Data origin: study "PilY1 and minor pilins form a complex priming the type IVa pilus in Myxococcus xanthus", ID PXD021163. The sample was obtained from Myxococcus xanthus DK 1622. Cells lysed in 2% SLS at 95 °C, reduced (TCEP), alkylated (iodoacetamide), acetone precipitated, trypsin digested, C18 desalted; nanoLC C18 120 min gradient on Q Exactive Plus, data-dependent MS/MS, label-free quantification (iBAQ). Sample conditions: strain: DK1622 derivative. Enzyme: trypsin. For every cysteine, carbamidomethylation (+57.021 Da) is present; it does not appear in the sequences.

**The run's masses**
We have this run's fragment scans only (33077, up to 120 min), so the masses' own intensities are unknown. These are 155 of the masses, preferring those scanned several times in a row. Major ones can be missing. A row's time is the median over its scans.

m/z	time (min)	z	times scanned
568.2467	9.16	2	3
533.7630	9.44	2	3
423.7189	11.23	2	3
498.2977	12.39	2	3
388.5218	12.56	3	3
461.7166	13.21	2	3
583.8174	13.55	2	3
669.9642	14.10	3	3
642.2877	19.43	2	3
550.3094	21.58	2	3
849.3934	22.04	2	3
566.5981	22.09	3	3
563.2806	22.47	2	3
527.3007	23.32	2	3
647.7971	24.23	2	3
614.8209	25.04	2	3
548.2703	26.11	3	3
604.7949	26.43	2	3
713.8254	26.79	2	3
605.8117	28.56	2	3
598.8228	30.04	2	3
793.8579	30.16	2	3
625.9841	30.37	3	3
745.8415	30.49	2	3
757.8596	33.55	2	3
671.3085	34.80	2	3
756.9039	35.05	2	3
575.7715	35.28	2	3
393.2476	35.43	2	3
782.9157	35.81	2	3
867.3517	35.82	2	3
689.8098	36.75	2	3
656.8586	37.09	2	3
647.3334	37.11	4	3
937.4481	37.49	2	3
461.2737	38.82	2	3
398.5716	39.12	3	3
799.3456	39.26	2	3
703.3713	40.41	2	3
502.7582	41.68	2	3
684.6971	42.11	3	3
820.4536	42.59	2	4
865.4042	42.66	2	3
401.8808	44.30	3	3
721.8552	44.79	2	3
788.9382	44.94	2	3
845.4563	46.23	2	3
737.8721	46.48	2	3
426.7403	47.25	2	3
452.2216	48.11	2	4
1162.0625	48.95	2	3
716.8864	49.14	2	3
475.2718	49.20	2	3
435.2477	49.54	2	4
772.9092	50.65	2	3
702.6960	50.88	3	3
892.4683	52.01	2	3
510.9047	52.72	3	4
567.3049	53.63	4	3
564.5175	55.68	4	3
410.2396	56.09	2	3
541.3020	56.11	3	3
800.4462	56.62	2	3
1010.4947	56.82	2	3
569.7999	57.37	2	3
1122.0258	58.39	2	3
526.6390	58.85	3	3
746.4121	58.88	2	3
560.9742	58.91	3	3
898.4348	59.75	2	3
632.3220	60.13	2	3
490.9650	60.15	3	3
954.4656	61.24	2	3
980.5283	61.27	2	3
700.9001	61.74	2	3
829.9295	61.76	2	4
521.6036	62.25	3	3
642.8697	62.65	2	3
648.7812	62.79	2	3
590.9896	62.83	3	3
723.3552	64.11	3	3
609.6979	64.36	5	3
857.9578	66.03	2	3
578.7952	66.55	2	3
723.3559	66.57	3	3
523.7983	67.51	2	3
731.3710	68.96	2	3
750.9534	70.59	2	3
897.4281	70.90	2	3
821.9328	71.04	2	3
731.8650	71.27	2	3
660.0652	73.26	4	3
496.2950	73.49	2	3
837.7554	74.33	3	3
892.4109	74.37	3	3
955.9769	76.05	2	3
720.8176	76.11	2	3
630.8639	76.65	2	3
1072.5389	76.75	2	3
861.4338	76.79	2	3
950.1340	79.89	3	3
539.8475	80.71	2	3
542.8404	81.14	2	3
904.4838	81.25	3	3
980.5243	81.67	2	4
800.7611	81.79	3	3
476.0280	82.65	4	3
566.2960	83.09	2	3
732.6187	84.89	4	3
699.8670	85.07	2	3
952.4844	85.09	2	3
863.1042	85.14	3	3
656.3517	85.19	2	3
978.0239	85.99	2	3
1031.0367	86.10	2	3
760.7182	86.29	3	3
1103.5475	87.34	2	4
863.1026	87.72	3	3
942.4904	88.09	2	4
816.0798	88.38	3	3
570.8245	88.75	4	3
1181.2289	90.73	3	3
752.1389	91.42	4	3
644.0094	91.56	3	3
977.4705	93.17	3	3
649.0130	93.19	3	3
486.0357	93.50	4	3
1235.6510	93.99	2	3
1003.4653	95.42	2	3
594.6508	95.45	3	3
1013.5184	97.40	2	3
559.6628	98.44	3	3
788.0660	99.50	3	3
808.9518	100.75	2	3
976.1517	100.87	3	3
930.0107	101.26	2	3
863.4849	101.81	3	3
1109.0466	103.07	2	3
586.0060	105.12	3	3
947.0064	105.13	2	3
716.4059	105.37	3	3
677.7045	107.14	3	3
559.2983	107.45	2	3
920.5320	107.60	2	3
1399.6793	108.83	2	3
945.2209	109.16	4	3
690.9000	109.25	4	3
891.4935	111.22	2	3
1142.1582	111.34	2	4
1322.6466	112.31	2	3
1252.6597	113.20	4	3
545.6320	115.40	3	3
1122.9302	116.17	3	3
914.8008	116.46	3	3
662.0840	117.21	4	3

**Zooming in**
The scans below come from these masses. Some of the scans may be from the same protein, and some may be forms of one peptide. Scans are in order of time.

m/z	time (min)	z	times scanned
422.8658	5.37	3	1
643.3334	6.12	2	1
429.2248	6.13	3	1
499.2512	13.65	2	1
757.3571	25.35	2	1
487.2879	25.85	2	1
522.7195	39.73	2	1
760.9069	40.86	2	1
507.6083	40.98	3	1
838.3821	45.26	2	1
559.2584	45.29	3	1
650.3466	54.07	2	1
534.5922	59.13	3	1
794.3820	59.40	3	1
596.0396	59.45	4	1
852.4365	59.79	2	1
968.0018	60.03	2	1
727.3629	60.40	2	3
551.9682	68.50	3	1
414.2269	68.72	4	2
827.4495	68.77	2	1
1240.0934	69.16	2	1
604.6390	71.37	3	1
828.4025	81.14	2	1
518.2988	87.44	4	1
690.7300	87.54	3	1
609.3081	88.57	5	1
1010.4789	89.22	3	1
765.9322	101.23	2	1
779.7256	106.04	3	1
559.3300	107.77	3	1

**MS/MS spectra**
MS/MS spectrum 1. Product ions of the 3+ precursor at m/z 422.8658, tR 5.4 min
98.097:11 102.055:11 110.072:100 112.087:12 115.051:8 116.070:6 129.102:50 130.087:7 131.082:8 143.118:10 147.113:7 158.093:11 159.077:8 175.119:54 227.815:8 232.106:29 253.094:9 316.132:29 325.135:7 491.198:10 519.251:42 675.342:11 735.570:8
Peak identities: 175.119 is y(1); 519.251 is y(5); 675.342 is y(7); 253.094 is b(2); 491.198 is b(4); 325.135 is b(6)^2; 158.093 is y(1)-17; 316.132 is b(6)-18^2; 131.082 is int TG-28; 159.077 is int TG; 110.072 is immonium H; 112.087 is immonium R-17
Shortlist:
  HDTHTGVSAADR (99%)
Protein: 3,4-dihydroxy-2-butanone 4-phosphate synthase (ribBA, Q1D6W6)

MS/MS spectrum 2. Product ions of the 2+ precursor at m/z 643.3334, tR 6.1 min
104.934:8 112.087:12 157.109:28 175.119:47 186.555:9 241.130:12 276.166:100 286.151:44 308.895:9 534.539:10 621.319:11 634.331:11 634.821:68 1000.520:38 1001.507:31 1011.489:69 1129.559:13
Peak identities: 175.119 is y(1); 276.166 is y(2); 1000.520 is y(9); 1129.559 is y(10); 286.151 is b(2); 157.109 is y(1)-18; 634.331 is precursor-18^2; 634.821 is precursor-17^2; 112.087 is immonium R-17
Shortlist:
  REPGQQTVNTR (90%)
Protein: 3,4-dihydroxy-2-butanone 4-phosphate synthase (ribBA, Q1D6W6)

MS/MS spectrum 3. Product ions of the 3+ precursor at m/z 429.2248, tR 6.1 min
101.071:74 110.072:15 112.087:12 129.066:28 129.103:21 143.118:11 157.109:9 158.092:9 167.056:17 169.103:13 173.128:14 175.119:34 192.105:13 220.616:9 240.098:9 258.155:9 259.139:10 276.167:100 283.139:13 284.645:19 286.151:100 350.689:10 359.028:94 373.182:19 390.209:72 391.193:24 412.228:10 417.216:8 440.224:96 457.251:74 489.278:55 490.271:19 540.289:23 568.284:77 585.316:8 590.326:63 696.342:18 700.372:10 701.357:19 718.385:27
The same neutral mass as scan 2, in a different charge state and at about the same time. Recurring here: scan 2's b(2), y(1) and y(2).
Peak identities: 175.119 is y(1); 276.167 is y(2); 390.209 is y(3); 489.278 is y(4); 590.326 is y(5); 718.385 is y(6); 286.151 is b(2); 192.105 is b(3)^2; 440.224 is b(4); 220.616 is b(4)^2; 568.284 is b(5); 284.645 is b(5)^2; 696.342 is b(6); 157.109 is y(1)-18; 158.092 is y(1)-17; 259.139 is y(2)-17; 373.182 is y(3)-17; 700.372 is y(6)-18; 701.357 is y(6)-17; 350.689 is y(6)-18^2; 258.155 is a(2); 412.228 is a(4); 540.289 is a(5); 283.139 is int PGQ; 101.071 is immonium Q; 112.087 is immonium R-17
Shortlist:
  REPGQQTVNTR (99%)
Protein: 3,4-dihydroxy-2-butanone 4-phosphate synthase (ribBA, Q1D6W6)

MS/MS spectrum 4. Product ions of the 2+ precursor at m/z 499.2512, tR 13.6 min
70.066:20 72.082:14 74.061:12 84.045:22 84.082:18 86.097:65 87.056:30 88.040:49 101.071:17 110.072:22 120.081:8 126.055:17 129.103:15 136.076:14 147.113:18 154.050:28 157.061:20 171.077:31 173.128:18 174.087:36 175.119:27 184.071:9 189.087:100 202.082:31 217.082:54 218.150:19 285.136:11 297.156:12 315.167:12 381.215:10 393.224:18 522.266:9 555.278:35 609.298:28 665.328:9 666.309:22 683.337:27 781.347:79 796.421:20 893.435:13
Peak identities: 147.113 is y(1); 218.150 is y(2); 381.215 is y(3); 555.278 is y(5); 683.337 is y(6); 796.421 is y(7); 202.082 is b(2); 315.167 is b(3); 129.103 is y(1)-18; 665.328 is y(6)-18; 666.309 is y(6)-17; 184.071 is b(2)-18; 297.156 is b(3)-18; 87.056 is a(1); 174.087 is a(2); 84.045 is immonium Q-17; 84.082 is immonium K-17; 86.097 is immonium L/I; 101.071 is immonium Q; 136.076 is immonium Y
Shortlist:
  NSLQSSYAK (99%)
Protein: Acyl-CoA dehydrogenase (MXAN_5921, Q1CZW5)
Further peaks fit a co-eluting peptide: SEGDSEAFR [z=2] - 175.119 is y(1); 217.082 is b(2); 393.224 is y(3); 522.266 is y(4); 609.298 is y(5); 781.347 is y(7)

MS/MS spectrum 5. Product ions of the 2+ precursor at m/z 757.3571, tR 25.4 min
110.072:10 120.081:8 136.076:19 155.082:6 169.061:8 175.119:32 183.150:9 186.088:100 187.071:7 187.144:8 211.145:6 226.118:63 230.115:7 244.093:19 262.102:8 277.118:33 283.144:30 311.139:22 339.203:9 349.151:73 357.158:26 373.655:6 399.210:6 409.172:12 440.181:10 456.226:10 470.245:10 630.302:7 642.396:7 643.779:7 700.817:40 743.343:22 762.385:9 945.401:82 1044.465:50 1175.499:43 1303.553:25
Peak identities: 175.119 is y(1); 399.210 is y(3); 743.343 is y(6); 945.401 is y(8); 1044.465 is y(9); 1175.499 is y(10); 1303.553 is y(11); 700.817 is y(12)^2; 211.145 is b(2); 339.203 is b(3); 470.245 is b(4); 643.779 is y(11)-17^2; 183.150 is a(2); 226.118 is int PQ; 357.158 is int PQM; 456.226 is int PQMV; 110.072 is immonium H
Shortlist:
  LPQMVSDNTESHR (99%)
Protein: 3,4-dihydroxy-2-butanone 4-phosphate synthase (ribBA, Q1D6W6)

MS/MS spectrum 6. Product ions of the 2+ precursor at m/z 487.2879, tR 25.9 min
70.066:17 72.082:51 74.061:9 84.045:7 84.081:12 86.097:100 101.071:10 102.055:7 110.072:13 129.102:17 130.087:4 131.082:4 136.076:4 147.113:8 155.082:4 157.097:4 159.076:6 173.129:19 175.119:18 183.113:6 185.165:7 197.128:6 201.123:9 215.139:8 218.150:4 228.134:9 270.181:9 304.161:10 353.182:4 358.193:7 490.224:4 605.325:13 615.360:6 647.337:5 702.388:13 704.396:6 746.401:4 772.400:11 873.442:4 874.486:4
Peak identities: 147.113 is y(1); 218.150 is y(2); 605.325 is y(7); 704.396 is y(8); 157.097 is b(2); 270.181 is b(3); 130.087 is y(1)-17; 201.123 is y(2)-17; 129.102 is a(2); 131.082 is int SA-28; 159.076 is int SA; 72.082 is immonium V; 74.061 is immonium T; 84.081 is immonium K-17; 86.097 is immonium L/I
Shortlist:
  VGLVSAAGTAK (99%)
Protein: ATP-dependent DNA helicase RecG (recG, Q1D6X0)

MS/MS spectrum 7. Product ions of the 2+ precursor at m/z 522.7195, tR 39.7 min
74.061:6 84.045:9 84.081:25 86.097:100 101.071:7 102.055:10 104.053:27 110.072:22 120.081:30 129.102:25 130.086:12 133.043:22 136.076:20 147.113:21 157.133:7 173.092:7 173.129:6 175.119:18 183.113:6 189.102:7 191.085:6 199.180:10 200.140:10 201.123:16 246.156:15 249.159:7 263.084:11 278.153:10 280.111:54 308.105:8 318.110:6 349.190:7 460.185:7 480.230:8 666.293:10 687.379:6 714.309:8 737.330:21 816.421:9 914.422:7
Peak identities: 147.113 is y(1); 278.153 is y(2); 349.190 is y(3); 480.230 is y(4); 666.293 is y(6); 737.330 is y(7); 308.105 is b(2); 129.102 is y(1)-18; 130.086 is y(1)-17; 133.043 is a(1); 280.111 is a(2); 318.110 is int ADM; 84.081 is immonium K-17; 104.053 is immonium M; 120.081 is immonium F
Shortlist:
  CFAADMAMK (99%)
Protein: Acyl-CoA dehydrogenase (MXAN_5921, Q1CZW5)

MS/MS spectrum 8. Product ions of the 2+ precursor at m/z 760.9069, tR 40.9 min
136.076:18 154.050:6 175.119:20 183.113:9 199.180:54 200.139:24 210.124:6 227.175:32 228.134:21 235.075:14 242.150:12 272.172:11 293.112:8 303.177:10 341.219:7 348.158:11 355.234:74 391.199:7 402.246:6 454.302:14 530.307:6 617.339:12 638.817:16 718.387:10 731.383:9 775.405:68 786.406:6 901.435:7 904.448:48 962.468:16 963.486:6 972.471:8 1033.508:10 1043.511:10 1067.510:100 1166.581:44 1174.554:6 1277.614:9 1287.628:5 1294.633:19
Peak identities: 175.119 is y(1); 303.177 is y(2); 402.246 is y(3); 530.307 is y(4); 617.339 is y(5); 718.387 is y(6); 775.405 is y(7); 904.448 is y(8); 1067.510 is y(9); 1166.581 is y(10); 1294.633 is y(11); 227.175 is b(2); 355.234 is b(3); 454.302 is b(4); 1277.614 is y(11)-17; 638.817 is y(11)-18^2; 786.406 is b(7)-17; 199.180 is a(2); 200.139 is int QV-28; 228.134 is int QV; 242.150 is int IQ; 293.112 is int YE; 341.219 is int IQV; 391.199 is int QVY; 136.076 is immonium Y
Shortlist:
  LIQVYEGTSQVQR (99%)
Protein: Acyl-CoA dehydrogenase (MXAN_5921, Q1CZW5)

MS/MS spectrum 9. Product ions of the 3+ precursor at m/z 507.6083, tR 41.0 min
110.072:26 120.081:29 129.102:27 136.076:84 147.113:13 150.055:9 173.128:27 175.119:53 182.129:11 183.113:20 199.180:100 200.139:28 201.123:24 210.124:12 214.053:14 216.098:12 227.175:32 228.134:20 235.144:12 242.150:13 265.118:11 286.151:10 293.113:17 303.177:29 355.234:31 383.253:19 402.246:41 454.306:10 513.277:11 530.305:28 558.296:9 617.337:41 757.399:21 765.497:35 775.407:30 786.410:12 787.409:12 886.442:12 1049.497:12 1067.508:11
The same neutral mass as scan 8, at another charge and at about the same time. Recurring here: that scan's b(4), y(1), y(2), y(3), y(4), y(5), y(7) and y(9).
Peak identities: 175.119 is y(1); 303.177 is y(2); 402.246 is y(3); 530.305 is y(4); 617.337 is y(5); 775.407 is y(7); 1067.508 is y(9); 227.175 is b(2); 355.234 is b(3); 454.306 is b(4); 286.151 is y(2)-17; 513.277 is y(4)-17; 757.399 is y(7)-18; 886.442 is y(8)-18; 1049.497 is y(9)-18; 786.410 is b(7)-17; 199.180 is a(2); 200.139 is int QV-28; 216.098 is int SQ; 228.134 is int QV; 242.150 is int IQ; 265.118 is int YE-28; 293.113 is int YE; 136.076 is immonium Y; 787.409 is b(7)-17 M+1
Shortlist:
  LIQVYEGTSQVQR (99%)
Protein: Acyl-CoA dehydrogenase (MXAN_5921, Q1CZW5)

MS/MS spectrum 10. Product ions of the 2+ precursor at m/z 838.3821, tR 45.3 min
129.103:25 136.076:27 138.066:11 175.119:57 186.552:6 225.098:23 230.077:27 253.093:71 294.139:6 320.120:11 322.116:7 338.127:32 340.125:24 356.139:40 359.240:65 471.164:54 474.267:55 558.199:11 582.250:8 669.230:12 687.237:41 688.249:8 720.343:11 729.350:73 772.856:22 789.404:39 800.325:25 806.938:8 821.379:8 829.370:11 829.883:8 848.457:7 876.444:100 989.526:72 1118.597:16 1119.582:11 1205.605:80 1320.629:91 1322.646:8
Peak identities: 175.119 is y(1); 359.240 is y(3); 474.267 is y(4); 789.404 is y(7); 876.444 is y(8); 989.526 is y(9); 1205.605 is y(11); 1320.629 is y(12); 729.350 is y(13)^2; 772.856 is y(14)^2; 356.139 is b(3); 471.164 is b(4); 558.199 is b(5); 687.237 is b(6); 800.325 is b(7); 720.343 is y(13)-18^2; 338.127 is b(3)-18; 669.230 is b(6)-18; 829.370 is precursor-18^2; 225.098 is int SH; 253.093 is int HD; 322.116 is int SHD-18; 340.125 is int SHD
Shortlist:
  MSHDSEISSIDDAIR (99%)
Protein: 3,4-dihydroxy-2-butanone 4-phosphate synthase (ribBA, Q1D6W6)

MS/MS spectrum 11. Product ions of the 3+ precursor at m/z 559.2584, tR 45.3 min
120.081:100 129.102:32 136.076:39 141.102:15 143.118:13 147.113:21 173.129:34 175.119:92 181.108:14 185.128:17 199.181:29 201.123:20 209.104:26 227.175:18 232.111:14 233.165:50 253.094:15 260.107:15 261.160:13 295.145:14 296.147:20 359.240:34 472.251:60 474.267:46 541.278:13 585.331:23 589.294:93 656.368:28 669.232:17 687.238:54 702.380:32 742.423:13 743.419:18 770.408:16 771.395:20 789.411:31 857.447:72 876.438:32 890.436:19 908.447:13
Same neutral mass as scan 10, in a different charge state and at about the same time. Recurring here: scan 10's b(6), y(1), y(3), y(4), y(7) and y(8).
Peak identities: 175.119 is y(1); 359.240 is y(3); 474.267 is y(4); 589.294 is y(5); 702.380 is y(6); 789.411 is y(7); 876.438 is y(8); 687.238 is b(6); 771.395 is y(7)-18; 669.232 is b(6)-18
Shortlist:
  MSHDSEISSIDDAIR (99%)
Protein: 3,4-dihydroxy-2-butanone 4-phosphate synthase (ribBA, Q1D6W6)
Further peaks fit a co-eluting peptide: LFSNALPAER [z=2] - 261.160 is b(2); 472.251 is y(4); 585.331 is y(5); 656.368 is y(6); 857.447 is y(8)

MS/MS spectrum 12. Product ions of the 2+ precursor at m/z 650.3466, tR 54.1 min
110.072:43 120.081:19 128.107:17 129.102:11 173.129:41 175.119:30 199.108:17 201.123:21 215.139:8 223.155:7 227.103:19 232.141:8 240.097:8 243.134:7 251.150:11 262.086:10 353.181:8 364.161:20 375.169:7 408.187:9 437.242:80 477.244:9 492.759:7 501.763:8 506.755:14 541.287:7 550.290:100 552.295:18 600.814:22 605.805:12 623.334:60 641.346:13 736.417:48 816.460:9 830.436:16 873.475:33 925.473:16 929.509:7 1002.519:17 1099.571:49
Peak identities: 175.119 is y(1); 552.295 is y(4); 623.334 is y(5); 736.417 is y(6); 873.475 is y(7); 437.242 is y(7)^2; 1002.519 is y(8); 501.763 is y(8)^2; 1099.571 is y(9); 550.290 is y(9)^2; 600.814 is y(10)^2; 201.123 is b(2); 492.759 is y(8)-18^2; 541.287 is y(9)-18^2; 173.129 is a(2); 641.346 is precursor-18^2; 199.108 is int TP; 223.155 is int HL-28; 227.103 is int PE; 251.150 is int HL; 364.161 is int PEH; 477.244 is int PEHL; 110.072 is immonium H; 120.081 is immonium F
Shortlist:
  VTPEHLAFMVR (99%)
Protein: 3,4-dihydroxy-2-butanone 4-phosphate synthase (ribBA, Q1D6W6)

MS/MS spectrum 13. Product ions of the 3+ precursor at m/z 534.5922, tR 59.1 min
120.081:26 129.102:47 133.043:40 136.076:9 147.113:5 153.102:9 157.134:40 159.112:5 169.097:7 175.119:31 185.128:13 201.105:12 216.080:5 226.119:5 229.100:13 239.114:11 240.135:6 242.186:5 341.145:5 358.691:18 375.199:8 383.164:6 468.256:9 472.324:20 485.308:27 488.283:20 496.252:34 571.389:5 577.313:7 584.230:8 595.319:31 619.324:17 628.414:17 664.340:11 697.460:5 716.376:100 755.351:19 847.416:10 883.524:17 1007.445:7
Peak identities: 175.119 is y(1); 375.199 is y(3); 488.283 is y(4); 619.324 is y(5); 716.376 is y(6); 358.691 is y(6)^2; 847.416 is y(7); 1007.445 is y(8); 239.114 is b(2); 383.164 is b(4); 496.252 is b(5); 595.319 is b(6); 755.351 is b(7); 577.313 is b(6)-18; 468.256 is a(5); 157.134 is int LA-28; 185.128 is int LA; 201.105 is int MP-28; 229.100 is int MP; 133.043 is immonium C(cam)
Shortlist:
  HTSGIVCMPMLAER (99%)
Protein: 3,4-dihydroxy-2-butanone 4-phosphate synthase (ribBA, Q1D6W6)

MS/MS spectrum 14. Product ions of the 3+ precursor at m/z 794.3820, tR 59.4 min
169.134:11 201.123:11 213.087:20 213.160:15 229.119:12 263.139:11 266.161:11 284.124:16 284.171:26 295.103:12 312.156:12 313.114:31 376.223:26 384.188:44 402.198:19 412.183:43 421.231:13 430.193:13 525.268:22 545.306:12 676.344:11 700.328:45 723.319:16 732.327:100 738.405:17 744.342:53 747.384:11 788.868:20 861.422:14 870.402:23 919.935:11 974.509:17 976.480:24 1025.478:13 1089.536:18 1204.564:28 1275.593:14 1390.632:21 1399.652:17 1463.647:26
Peak identities: 284.171 is y(2); 421.231 is y(3); 738.405 is y(6); 1025.478 is y(9); 1463.647 is y(13); 732.327 is y(13)^2; 788.868 is y(14)^2; 870.402 is y(15)^2; 919.935 is y(16)^2; 976.480 is y(17)^2; 430.193 is b(5); 266.161 is y(2)-18; 1399.652 is y(13)-64; 700.328 is y(13)-64^2; 723.319 is y(13)-18^2; 313.114 is b(4)-18; 412.183 is b(5)-18; 525.268 is b(6)-18; 402.198 is a(5); 213.160 is int VL; 263.139 is int VY; 376.223 is int LVY
Shortlist:
  EGSGVLVYLPGM(+15.99)HGDDFGIHHK (90%)
Protein: 3,4-dihydroxy-2-butanone 4-phosphate synthase (ribBA, Q1D6W6)

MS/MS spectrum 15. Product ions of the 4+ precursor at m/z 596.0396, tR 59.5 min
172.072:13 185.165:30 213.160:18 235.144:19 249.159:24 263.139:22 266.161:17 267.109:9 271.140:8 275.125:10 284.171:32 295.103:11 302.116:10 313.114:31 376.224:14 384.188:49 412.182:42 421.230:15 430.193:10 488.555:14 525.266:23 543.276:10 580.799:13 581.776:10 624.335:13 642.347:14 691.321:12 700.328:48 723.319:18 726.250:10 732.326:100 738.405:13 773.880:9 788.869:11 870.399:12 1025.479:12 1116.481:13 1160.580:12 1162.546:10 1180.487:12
Same neutral mass as scan 14, in a different charge state and at about the same time. Recurring here: that scan's b(5), y(2), y(3), y(6), y(9), y(13)^2, y(14)^2 and y(15)^2.
Peak identities: 284.171 is y(2); 421.230 is y(3); 738.405 is y(6); 1025.479 is y(9); 1162.546 is y(10); 581.776 is y(10)^2; 732.326 is y(13)^2; 488.555 is y(13)^3; 788.869 is y(14)^2; 870.399 is y(15)^2; 430.193 is b(5); 543.276 is b(6); 642.347 is b(7); 266.161 is y(2)-18; 700.328 is y(13)-64^2; 723.319 is y(13)-18^2; 313.114 is b(4)-18; 412.182 is b(5)-18; 525.266 is b(6)-18; 624.335 is b(7)-18; 185.165 is int VL-28; 213.160 is int VL; 235.144 is int VY-28; 263.139 is int VY; 275.125 is int HH; 302.116 is int PGM(+15.99); 376.224 is int LVY
Shortlist:
  EGSGVLVYLPGM(+15.99)HGDDFGIHHK (90%)
Protein: 3,4-dihydroxy-2-butanone 4-phosphate synthase (ribBA, Q1D6W6)

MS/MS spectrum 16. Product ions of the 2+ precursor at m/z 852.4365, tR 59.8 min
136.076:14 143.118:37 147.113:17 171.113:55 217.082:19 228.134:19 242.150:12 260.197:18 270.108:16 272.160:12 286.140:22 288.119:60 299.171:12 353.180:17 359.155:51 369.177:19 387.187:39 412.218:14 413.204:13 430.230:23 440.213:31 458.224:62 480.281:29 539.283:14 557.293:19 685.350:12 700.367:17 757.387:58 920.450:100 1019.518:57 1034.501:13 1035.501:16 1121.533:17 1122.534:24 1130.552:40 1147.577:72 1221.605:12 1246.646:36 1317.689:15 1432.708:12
Peak identities: 147.113 is y(1); 260.197 is y(2); 480.281 is y(4); 700.367 is y(6); 757.387 is y(7); 920.450 is y(8); 1019.518 is y(9); 1147.577 is y(10); 1246.646 is y(11); 1317.689 is y(12); 1432.708 is y(13); 171.113 is b(2); 272.160 is b(3); 387.187 is b(4); 458.224 is b(5); 557.293 is b(6); 685.350 is b(7); 1130.552 is y(10)-17; 369.177 is b(4)-18; 440.213 is b(5)-18; 539.283 is b(6)-18; 143.118 is a(2); 430.230 is a(5); 217.082 is int TD; 228.134 is int VQ; 270.108 is int ATD-18; 286.140 is int DAV; 288.119 is int ATD; 299.171 is int AVQ; 359.155 is int ATDA; 136.076 is immonium Y
Shortlist:
  VATDAVQVYGGYGYIK (99%)
Protein: Acyl-CoA dehydrogenase (MXAN_5921, Q1CZW5)

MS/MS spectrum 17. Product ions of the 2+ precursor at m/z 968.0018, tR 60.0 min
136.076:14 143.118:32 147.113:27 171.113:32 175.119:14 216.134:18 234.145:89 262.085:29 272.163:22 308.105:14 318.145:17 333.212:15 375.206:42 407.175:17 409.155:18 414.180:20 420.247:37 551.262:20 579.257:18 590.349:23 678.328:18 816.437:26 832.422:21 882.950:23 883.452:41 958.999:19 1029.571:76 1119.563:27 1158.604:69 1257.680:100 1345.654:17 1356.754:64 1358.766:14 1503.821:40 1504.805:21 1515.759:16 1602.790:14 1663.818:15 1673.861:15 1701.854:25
Peak identities: 147.113 is y(1); 234.145 is y(2); 333.212 is y(3); 420.247 is y(4); 590.349 is y(6); 816.437 is y(8); 1029.571 is y(10); 1158.604 is y(11); 1257.680 is y(12); 1356.754 is y(13); 1503.821 is y(14); 832.422 is y(15)^2; 882.950 is y(16)^2; 171.113 is b(2); 272.163 is b(3); 579.257 is b(5); 678.328 is b(6); 1119.563 is b(10); 1345.654 is b(12); 1515.759 is b(14); 1602.790 is b(15); 1701.854 is b(16); 216.134 is y(2)-18; 414.180 is b(4)-18; 143.118 is a(2); 551.262 is a(5); 1673.861 is a(16); 958.999 is precursor-18^2; 262.085 is int TC; 308.105 is int CF; 407.175 is int CFV; 409.155 is int TCF; 883.452 is y(16)^2 M+1
Shortlist:
  GITCFVVEGRPEGLSVSK (99%)
Protein: Acyl-CoA dehydrogenase (MXAN_5921, Q1CZW5)

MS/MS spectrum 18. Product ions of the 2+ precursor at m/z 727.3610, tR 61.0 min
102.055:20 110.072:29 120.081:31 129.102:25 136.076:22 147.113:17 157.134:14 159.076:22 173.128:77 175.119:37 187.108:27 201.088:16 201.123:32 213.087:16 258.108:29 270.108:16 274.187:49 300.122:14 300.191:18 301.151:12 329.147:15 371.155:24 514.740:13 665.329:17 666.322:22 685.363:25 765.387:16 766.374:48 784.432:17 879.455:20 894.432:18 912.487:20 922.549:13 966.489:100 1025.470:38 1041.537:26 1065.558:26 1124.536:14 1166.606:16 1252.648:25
Peak identities: 175.119 is y(1); 274.187 is y(2); 665.329 is y(5); 766.374 is y(6); 879.455 is y(7); 966.489 is y(8); 1065.558 is y(9); 1166.606 is y(10); 159.076 is b(2); 270.108 is b(3)-18; 371.155 is b(4)-18; 300.191 is int VSL; 102.055 is immonium E; 120.081 is immonium F
Shortlist:
  ASETVSLTFEDVR (99%)
Protein: Acyl-CoA dehydrogenase (MXAN_5921, Q1CZW5)
Further peaks fit a co-eluting peptide: AEGAVMEVFTQDR [z=2] - 201.088 is b(2); 258.108 is b(3); 329.147 is b(4); 666.322 is y(5); 765.387 is y(6); 894.432 is y(7); 1025.470 is y(8); 1124.536 is y(9)

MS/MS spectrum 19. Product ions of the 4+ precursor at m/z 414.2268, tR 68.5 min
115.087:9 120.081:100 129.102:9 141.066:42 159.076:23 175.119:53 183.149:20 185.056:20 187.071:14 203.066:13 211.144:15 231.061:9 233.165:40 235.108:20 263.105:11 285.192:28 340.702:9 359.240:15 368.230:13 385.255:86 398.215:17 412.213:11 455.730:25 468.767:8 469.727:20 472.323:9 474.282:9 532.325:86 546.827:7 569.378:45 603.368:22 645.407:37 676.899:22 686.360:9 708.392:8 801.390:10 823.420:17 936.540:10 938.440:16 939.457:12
Peak identities: 175.119 is y(1); 385.255 is y(3); 532.325 is y(4); 645.407 is y(5); 936.540 is y(8); 546.827 is y(9)^2; 603.368 is y(10)^2; 676.899 is y(11)^2; 187.071 is b(2); 368.230 is y(3)-17; 159.076 is a(2); 183.149 is int PL-28; 203.066 is int DD-28; 211.144 is int PL; 231.061 is int DD; 235.108 is int DF-28; 263.105 is int DF; 398.215 is int HIF; 120.081 is immonium F
Shortlist:
  ADDFLRPGHIFPLR (99%)
Protein: 3,4-dihydroxy-2-butanone 4-phosphate synthase (ribBA, Q1D6W6)

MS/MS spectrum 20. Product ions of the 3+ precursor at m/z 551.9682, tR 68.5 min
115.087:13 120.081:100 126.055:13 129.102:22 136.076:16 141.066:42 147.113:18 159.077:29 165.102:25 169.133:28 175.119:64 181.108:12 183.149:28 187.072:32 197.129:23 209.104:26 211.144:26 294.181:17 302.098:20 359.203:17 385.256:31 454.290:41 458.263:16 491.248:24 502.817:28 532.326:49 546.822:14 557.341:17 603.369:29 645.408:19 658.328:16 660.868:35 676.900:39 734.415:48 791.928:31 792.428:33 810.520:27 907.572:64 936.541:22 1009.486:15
The same neutral mass as scan 19, in a different charge state and at about the same time. The peaks in common include scan 19's y(1), y(3), y(4), y(5), y(8), y(9)^2, y(10)^2 and y(11)^2.
Peak identities: 175.119 is y(1); 385.256 is y(3); 532.326 is y(4); 645.408 is y(5); 936.541 is y(8); 546.822 is y(9)^2; 603.369 is y(10)^2; 676.900 is y(11)^2; 734.415 is y(12)^2; 791.928 is y(13)^2; 187.072 is b(2); 302.098 is b(3); 1009.486 is b(9); 159.077 is a(2); 183.149 is int PL-28; 211.144 is int PL; 120.081 is immonium F; 792.428 is y(13)^2 M+1
Shortlist:
  ADDFLRPGHIFPLR (99%)
Protein: 3,4-dihydroxy-2-butanone 4-phosphate synthase (ribBA, Q1D6W6)

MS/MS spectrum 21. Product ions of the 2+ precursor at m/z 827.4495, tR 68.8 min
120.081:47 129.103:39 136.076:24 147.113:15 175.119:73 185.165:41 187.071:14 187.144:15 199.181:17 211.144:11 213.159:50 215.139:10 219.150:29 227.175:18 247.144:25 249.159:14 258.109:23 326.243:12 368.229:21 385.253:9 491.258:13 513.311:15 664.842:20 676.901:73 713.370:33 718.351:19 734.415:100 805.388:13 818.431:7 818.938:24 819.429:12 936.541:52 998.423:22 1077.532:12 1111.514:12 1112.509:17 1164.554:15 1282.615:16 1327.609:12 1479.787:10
The same neutral mass as scan 20, in a different charge state and at about the same time. Recurring here: scan 20's b(2), y(1), y(3), y(8), y(11)^2 and y(12)^2.
Peak identities: 175.119 is y(1); 385.253 is y(3); 936.541 is y(8); 676.901 is y(11)^2; 734.415 is y(12)^2; 187.071 is b(2); 718.351 is b(6); 1479.787 is b(13); 368.229 is y(3)-17; 818.938 is precursor-17^2; 211.144 is int PL; 120.081 is immonium F
Shortlist:
  ADDFLRPGHIFPLR (90%)
Protein: 3,4-dihydroxy-2-butanone 4-phosphate synthase (ribBA, Q1D6W6)

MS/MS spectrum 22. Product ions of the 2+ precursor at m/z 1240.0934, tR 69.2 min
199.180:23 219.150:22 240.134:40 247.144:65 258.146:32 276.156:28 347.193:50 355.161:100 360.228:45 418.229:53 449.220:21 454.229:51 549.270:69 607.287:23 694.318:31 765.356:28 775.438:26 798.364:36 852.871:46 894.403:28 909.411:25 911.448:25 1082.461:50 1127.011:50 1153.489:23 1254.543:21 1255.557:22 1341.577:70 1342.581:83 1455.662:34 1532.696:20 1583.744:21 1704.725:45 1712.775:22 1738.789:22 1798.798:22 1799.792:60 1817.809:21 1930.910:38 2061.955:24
Peak identities: 276.156 is y(2); 347.193 is y(3); 418.229 is y(4); 549.270 is y(5); 775.438 is y(7); 247.144 is b(2); 360.228 is b(3); 1532.696 is b(13); 1704.725 is b(15); 852.871 is b(15)^2; 1817.809 is b(16); 909.411 is b(16)^2; 1930.910 is b(17); 2061.955 is b(18); 258.146 is y(2)-18; 1799.792 is b(16)-18; 219.150 is a(2)
Shortlist:
  FVIVADDEDRENEGDLIMAAEK (90%)
Protein: 3,4-dihydroxy-2-butanone 4-phosphate synthase (ribBA, Q1D6W6)

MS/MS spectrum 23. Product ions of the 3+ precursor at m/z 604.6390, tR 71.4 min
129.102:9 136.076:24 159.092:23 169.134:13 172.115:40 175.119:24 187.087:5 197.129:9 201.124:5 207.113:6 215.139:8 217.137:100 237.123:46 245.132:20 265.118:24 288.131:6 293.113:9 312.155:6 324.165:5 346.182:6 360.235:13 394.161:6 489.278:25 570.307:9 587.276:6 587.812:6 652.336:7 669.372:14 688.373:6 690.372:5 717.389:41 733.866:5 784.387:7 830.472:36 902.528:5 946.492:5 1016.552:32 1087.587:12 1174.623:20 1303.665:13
Peak identities: 175.119 is y(1); 360.235 is y(3); 489.278 is y(4); 717.389 is y(6); 830.472 is y(7); 1016.552 is y(8); 1087.587 is y(9); 1174.623 is y(10); 587.812 is y(10)^2; 1303.665 is y(11); 652.336 is y(11)^2; 733.866 is y(12)^2; 784.387 is y(13)^2; 245.132 is b(2); 346.182 is b(3); 587.276 is y(5)-17; 217.137 is a(2); 197.129 is int LT-18; 215.139 is int LT; 237.123 is int TY-28; 265.118 is int TY; 293.113 is int YE; 394.161 is int TYE; 136.076 is immonium Y; 159.092 is immonium W
Shortlist:
  MLTYESAWLLDEGKR (99%)
Protein: Acyl-CoA dehydrogenase (MXAN_5921, Q1CZW5)

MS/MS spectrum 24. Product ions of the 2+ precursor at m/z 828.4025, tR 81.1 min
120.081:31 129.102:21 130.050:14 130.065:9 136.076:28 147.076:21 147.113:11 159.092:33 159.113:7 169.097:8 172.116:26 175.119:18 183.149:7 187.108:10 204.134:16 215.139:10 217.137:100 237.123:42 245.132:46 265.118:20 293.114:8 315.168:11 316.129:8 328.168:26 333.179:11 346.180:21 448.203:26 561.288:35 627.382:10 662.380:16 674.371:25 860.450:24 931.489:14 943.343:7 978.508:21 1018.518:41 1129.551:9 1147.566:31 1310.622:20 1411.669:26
Against scan 23, the neutral mass is about 156.10 Da lighter. Recurring here: that scan's b(2) and b(3). Shifted by that mass: scan 23's y(3) to 204.134 (y(2) here), y(4) to 333.179 (y(3) here), y(6) to 561.288 (y(5) here), y(7) to 674.371 (y(6) here), y(8) to 860.450 (y(7) here).
Peak identities: 147.113 is y(1); 204.134 is y(2); 333.179 is y(3); 448.203 is y(4); 561.288 is y(5); 674.371 is y(6); 860.450 is y(7); 931.489 is y(8); 1018.518 is y(9); 1147.566 is y(10); 1310.622 is y(11); 1411.669 is y(12); 245.132 is b(2); 346.180 is b(3); 129.102 is y(1)-18; 187.108 is y(2)-17; 315.168 is y(3)-18; 1129.551 is y(10)-18; 328.168 is b(3)-18; 217.137 is a(2); 215.139 is int LT; 237.123 is int TY-28; 265.118 is int TY; 293.114 is int YE; 136.076 is immonium Y; 159.092 is immonium W
Shortlist:
  MLTYESAWLLDEGK (99%)
Protein: Acyl-CoA dehydrogenase (MXAN_5921, Q1CZW5)

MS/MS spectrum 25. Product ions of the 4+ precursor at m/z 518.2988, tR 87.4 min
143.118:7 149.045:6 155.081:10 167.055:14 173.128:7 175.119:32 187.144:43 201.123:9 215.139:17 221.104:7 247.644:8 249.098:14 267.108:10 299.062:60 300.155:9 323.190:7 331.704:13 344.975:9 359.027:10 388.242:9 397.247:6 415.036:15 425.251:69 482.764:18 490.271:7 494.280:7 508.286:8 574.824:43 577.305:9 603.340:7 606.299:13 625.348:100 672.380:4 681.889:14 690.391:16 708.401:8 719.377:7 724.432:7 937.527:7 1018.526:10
Peak identities: 175.119 is y(1); 494.280 is y(3); 247.644 is y(3)^2; 425.251 is y(6)^2; 482.764 is y(7)^2; 574.824 is y(9)^2; 625.348 is y(10)^2; 681.889 is y(11)^2; 267.108 is b(2); 508.286 is b(4); 708.401 is b(6); 724.432 is b(13)^2; 606.299 is y(4)-17; 719.377 is y(5)-17; 1018.526 is y(8)-17; 249.098 is b(2)-18; 490.271 is b(4)-18; 577.305 is b(5)-18; 690.391 is b(6)-18; 173.128 is int LS-28; 187.144 is int IT-28; 201.123 is int LS; 215.139 is int IT; 300.155 is int IAD
Shortlist:
  EHKLSLITIADLIEYRR (99%)
Protein: 3,4-dihydroxy-2-butanone 4-phosphate synthase (ribBA, Q1D6W6)

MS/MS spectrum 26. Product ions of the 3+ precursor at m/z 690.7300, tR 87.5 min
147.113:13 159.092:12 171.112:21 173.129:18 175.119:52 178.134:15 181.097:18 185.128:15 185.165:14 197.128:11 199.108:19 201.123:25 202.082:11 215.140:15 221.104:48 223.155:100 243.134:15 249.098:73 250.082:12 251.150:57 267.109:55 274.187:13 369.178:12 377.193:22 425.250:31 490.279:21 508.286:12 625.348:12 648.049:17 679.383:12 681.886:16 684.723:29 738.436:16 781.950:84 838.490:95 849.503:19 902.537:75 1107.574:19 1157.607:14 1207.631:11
The same neutral mass as scan 25, at another charge and at about the same time. The peaks in common include that scan's b(2), b(4), y(1), y(6)^2, y(10)^2 and y(11)^2.
Peak identities: 175.119 is y(1); 425.250 is y(6)^2; 625.348 is y(10)^2; 681.886 is y(11)^2; 738.436 is y(12)^2; 781.950 is y(13)^2; 838.490 is y(14)^2; 902.537 is y(15)^2; 267.109 is b(2); 508.286 is b(4); 249.098 is b(2)-18; 377.193 is b(3)-18; 490.279 is b(4)-18; 684.723 is precursor-18^3; 173.129 is int LS-28; 185.128 is int IA; 197.128 is int IT-18; 201.123 is int LS; 215.140 is int IT; 243.134 is int IE
Shortlist:
  EHKLSLITIADLIEYRR (99%)
Protein: 3,4-dihydroxy-2-butanone 4-phosphate synthase (ribBA, Q1D6W6)

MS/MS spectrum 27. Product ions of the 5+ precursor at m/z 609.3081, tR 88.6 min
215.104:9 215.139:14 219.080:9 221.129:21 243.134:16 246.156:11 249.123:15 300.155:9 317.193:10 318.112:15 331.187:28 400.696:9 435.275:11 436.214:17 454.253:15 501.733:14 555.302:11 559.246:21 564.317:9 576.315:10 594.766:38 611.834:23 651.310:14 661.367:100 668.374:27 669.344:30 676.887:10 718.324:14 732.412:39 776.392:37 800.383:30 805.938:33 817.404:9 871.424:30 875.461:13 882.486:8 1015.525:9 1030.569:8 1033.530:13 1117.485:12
Peak identities: 246.156 is y(2); 317.193 is y(3); 454.253 is y(4); 555.302 is y(5); 669.344 is y(6); 800.383 is y(7); 400.696 is y(7)^2; 871.424 is y(8); 436.214 is y(8)^2; 501.733 is y(9)^2; 1117.485 is y(10); 559.246 is y(10)^2; 594.766 is y(11)^2; 651.310 is y(12)^2; 249.123 is b(2); 576.315 is b(10)^2; 611.834 is b(11)^2; 668.374 is b(12)^2; 732.412 is b(13)^2; 805.938 is b(14)^2; 221.129 is a(2); 215.139 is int IE-28; 243.134 is int IE; 300.155 is int IAD; 318.112 is int ADM
Shortlist:
  TFGKPIIEHQAIQFMIADMAMNTHAAR (99%)
Protein: Acyl-CoA dehydrogenase (MXAN_5921, Q1CZW5)

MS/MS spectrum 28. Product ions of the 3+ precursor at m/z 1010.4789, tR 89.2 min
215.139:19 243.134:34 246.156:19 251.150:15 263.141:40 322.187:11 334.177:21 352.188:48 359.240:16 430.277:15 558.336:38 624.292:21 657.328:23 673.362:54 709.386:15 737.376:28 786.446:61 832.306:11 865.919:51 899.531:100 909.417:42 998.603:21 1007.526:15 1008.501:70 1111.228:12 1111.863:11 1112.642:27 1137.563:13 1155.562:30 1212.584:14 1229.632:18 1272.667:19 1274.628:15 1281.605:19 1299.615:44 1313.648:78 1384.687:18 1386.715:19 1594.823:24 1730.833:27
Peak identities: 246.156 is y(2); 359.240 is y(3); 430.277 is y(4); 558.336 is y(5); 673.362 is y(6); 786.446 is y(7); 899.531 is y(8); 998.603 is y(9); 1112.642 is y(10); 1272.667 is y(11); 1386.715 is y(12); 1730.833 is y(15); 865.919 is y(15)^2; 251.150 is b(2); 322.187 is b(3); 624.292 is b(6); 737.376 is b(7); 909.417 is b(9); 1008.501 is b(10); 1155.562 is b(11); 1212.584 is b(12); 1299.615 is b(13); 1281.605 is b(13)-18
Shortlist:
  LHAACALGDVFGSPSCNCNVLLDQALAR (90%)
Protein: 3,4-dihydroxy-2-butanone 4-phosphate synthase (ribBA, Q1D6W6)

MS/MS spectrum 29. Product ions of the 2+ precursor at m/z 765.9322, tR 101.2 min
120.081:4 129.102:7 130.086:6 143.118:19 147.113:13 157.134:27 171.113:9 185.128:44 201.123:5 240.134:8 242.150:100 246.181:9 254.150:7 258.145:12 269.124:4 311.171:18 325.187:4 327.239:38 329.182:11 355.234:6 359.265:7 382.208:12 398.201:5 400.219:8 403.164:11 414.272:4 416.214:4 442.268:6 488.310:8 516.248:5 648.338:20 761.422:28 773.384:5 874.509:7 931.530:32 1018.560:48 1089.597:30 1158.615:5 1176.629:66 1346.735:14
Peak identities: 147.113 is y(1); 246.181 is y(2); 359.265 is y(3); 488.310 is y(4); 648.338 is y(5); 761.422 is y(6); 874.509 is y(7); 931.530 is y(8); 1018.560 is y(9); 1089.597 is y(10); 1176.629 is y(11); 1346.735 is y(13); 185.128 is b(2); 242.150 is b(3); 355.234 is b(4); 442.268 is b(5); 129.102 is y(1)-18; 130.086 is y(1)-17; 1158.615 is y(11)-18; 157.134 is a(2); 327.239 is a(4); 414.272 is a(5); 143.118 is int GL-28; 171.113 is int GL; 201.123 is int LS; 240.134 is int GLS-18; 258.145 is int GLS; 329.182 is int AGLS; 403.164 is int LCE; 516.248 is int ILCE
Shortlist:
  LAGLSASGILCELVK (99%)
Protein: 3,4-dihydroxy-2-butanone 4-phosphate synthase (ribBA, Q1D6W6)

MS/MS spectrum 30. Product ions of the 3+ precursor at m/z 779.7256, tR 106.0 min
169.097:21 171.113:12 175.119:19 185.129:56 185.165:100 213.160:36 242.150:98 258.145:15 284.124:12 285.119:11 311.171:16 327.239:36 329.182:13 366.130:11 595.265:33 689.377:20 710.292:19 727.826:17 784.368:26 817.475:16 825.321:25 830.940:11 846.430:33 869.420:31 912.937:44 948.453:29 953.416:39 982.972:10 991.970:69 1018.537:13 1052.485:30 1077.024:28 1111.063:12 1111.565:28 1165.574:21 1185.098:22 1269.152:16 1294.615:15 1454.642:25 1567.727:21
Against scan 29, this peptide measures about 806.31 Da heavier. The peaks in common include scan 29's b(2) and b(3). Moved by the same mass: scan 29's y(1) to 953.416 (y(8) here), y(2) to 1052.485 (y(9) here), y(3) to 1165.574 (y(10) here), y(4) to 1294.615 (y(11) here), y(5) to 1454.642 (y(12) here).
Peak identities: 175.119 is y(1); 595.265 is y(5); 710.292 is y(6); 825.321 is y(7); 953.416 is y(8); 1052.485 is y(9); 1165.574 is y(10); 1294.615 is y(11); 1454.642 is y(12); 727.826 is y(12)^2; 1567.727 is y(13); 784.368 is y(13)^2; 869.420 is y(15)^2; 912.937 is y(16)^2; 948.453 is y(17)^2; 991.970 is y(18)^2; 1077.024 is y(20)^2; 185.129 is b(2); 242.150 is b(3); 982.972 is y(18)-18^2; 171.113 is int GL; 185.165 is int LV-28; 213.160 is int LV; 258.145 is int GLS; 329.182 is int AGLS
Shortlist:
  LAGLSASGILCELVKDDGTMMR (99%)
Protein: 3,4-dihydroxy-2-butanone 4-phosphate synthase (ribBA, Q1D6W6)

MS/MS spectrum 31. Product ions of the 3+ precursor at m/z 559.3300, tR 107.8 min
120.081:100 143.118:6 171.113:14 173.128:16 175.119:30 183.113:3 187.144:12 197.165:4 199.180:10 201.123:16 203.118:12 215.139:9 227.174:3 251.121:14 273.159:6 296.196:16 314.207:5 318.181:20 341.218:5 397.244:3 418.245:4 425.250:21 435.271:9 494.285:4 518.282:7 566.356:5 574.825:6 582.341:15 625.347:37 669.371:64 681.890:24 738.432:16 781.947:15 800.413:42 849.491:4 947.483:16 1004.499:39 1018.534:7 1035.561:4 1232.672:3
Compared with scan 25, the neutral mass is about 394.20 Da lighter. The peaks in common include scan 25's y(1), y(3), y(6)^2, y(9)^2, y(10)^2 and y(11)^2. Moved by the same mass: scan 25's b(6) to 314.207 (b(3) here).
Peak identities: 175.119 is y(1); 494.285 is y(3); 849.491 is y(6); 425.250 is y(6)^2; 1035.561 is y(8); 518.282 is y(8)^2; 574.825 is y(9)^2; 625.347 is y(10)^2; 681.890 is y(11)^2; 738.432 is y(12)^2; 781.947 is y(13)^2; 201.123 is b(2); 314.207 is b(3); 1018.534 is y(8)-17; 1232.672 is y(10)-17; 183.113 is b(2)-18; 296.196 is b(3)-18; 173.128 is a(2)
Shortlist:
  LSLITIADLIEYRR (99%)
Protein: 3,4-dihydroxy-2-butanone 4-phosphate synthase (ribBA, Q1D6W6)
Further peaks fit a co-eluting peptide: LGFMSFFIR [z=2] - 171.113 is b(2); 318.181 is b(3); 435.271 is y(3); 582.341 is y(4); 669.371 is y(5); 800.413 is y(6); 947.483 is y(7); 1004.499 is y(8)

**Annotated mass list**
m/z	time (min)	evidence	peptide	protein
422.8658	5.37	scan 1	HDTHTGVSAADR	ribBA
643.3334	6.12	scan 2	REPGQQTVNTR	ribBA
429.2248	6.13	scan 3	REPGQQTVNTR	ribBA
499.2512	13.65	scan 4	NSLQSSYAK	Acyl-CoA dehydrogenase (Q1CZW5)
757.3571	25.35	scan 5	LPQMVSDNTESHR	ribBA
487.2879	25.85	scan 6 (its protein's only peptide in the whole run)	VGLVSAAGTAK	recG (rests on one peptide)
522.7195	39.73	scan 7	CFAADMAMK	Acyl-CoA dehydrogenase (Q1CZW5)
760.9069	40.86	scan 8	LIQVYEGTSQVQR	Acyl-CoA dehydrogenase (Q1CZW5)
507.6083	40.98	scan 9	LIQVYEGTSQVQR	Acyl-CoA dehydrogenase (Q1CZW5)
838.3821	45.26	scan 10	MSHDSEISSIDDAIR	ribBA
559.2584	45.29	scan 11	MSHDSEISSIDDAIR	ribBA
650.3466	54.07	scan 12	VTPEHLAFMVR	ribBA
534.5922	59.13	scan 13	HTSGIVCMPMLAER	ribBA
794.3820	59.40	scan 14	EGSGVLVYLPGM(+15.99)HGDDFGIHHK	ribBA
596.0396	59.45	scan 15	EGSGVLVYLPGM(+15.99)HGDDFGIHHK	ribBA
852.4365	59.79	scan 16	VATDAVQVYGGYGYIK	Acyl-CoA dehydrogenase (Q1CZW5)
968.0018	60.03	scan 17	GITCFVVEGRPEGLSVSK	Acyl-CoA dehydrogenase (Q1CZW5)
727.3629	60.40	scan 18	ASETVSLTFEDVR	Acyl-CoA dehydrogenase (Q1CZW5)
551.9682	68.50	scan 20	ADDFLRPGHIFPLR	ribBA
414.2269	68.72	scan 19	ADDFLRPGHIFPLR	ribBA
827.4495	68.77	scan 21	ADDFLRPGHIFPLR	ribBA
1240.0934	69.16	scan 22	FVIVADDEDRENEGDLIMAAEK	ribBA
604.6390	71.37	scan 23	MLTYESAWLLDEGKR	Acyl-CoA dehydrogenase (Q1CZW5)
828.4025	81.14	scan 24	MLTYESAWLLDEGK	Acyl-CoA dehydrogenase (Q1CZW5)
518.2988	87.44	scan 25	EHKLSLITIADLIEYRR	ribBA
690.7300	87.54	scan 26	EHKLSLITIADLIEYRR	ribBA
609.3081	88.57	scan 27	TFGKPIIEHQAIQFMIADMAMNTHAAR	Acyl-CoA dehydrogenase (Q1CZW5)
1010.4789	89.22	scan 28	LHAACALGDVFGSPSCNCNVLLDQALAR	ribBA
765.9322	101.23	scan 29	LAGLSASGILCELVK	ribBA
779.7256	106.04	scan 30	LAGLSASGILCELVKDDGTMMR	ribBA
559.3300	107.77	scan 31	LSLITIADLIEYRR	ribBA

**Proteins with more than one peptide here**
- Scans 1, 2, 3, 5, 10, 11, 12, 13, 14, 15, 19, 20, 21, 22, 25, 26, 28, 29, 30 and 31: 14 peptides of 3,4-dihydroxy-2-butanone 4-phosphate synthase (ribBA, Q1D6W6). These scans cover residues 1-15, 22-68, 74-86, 97-108, 122-135, 157-178, 188-204, 212-222, 258-285 and 289-310 of its 373 residues.
- Scans 4, 7, 8, 9, 16, 17, 18, 23, 24 and 27: 9 peptides of Acyl-CoA dehydrogenase (MXAN_5921, Q1CZW5). These scans cover residues 196-213, 222-234, 286-361 and 374-386 of its 395 residues.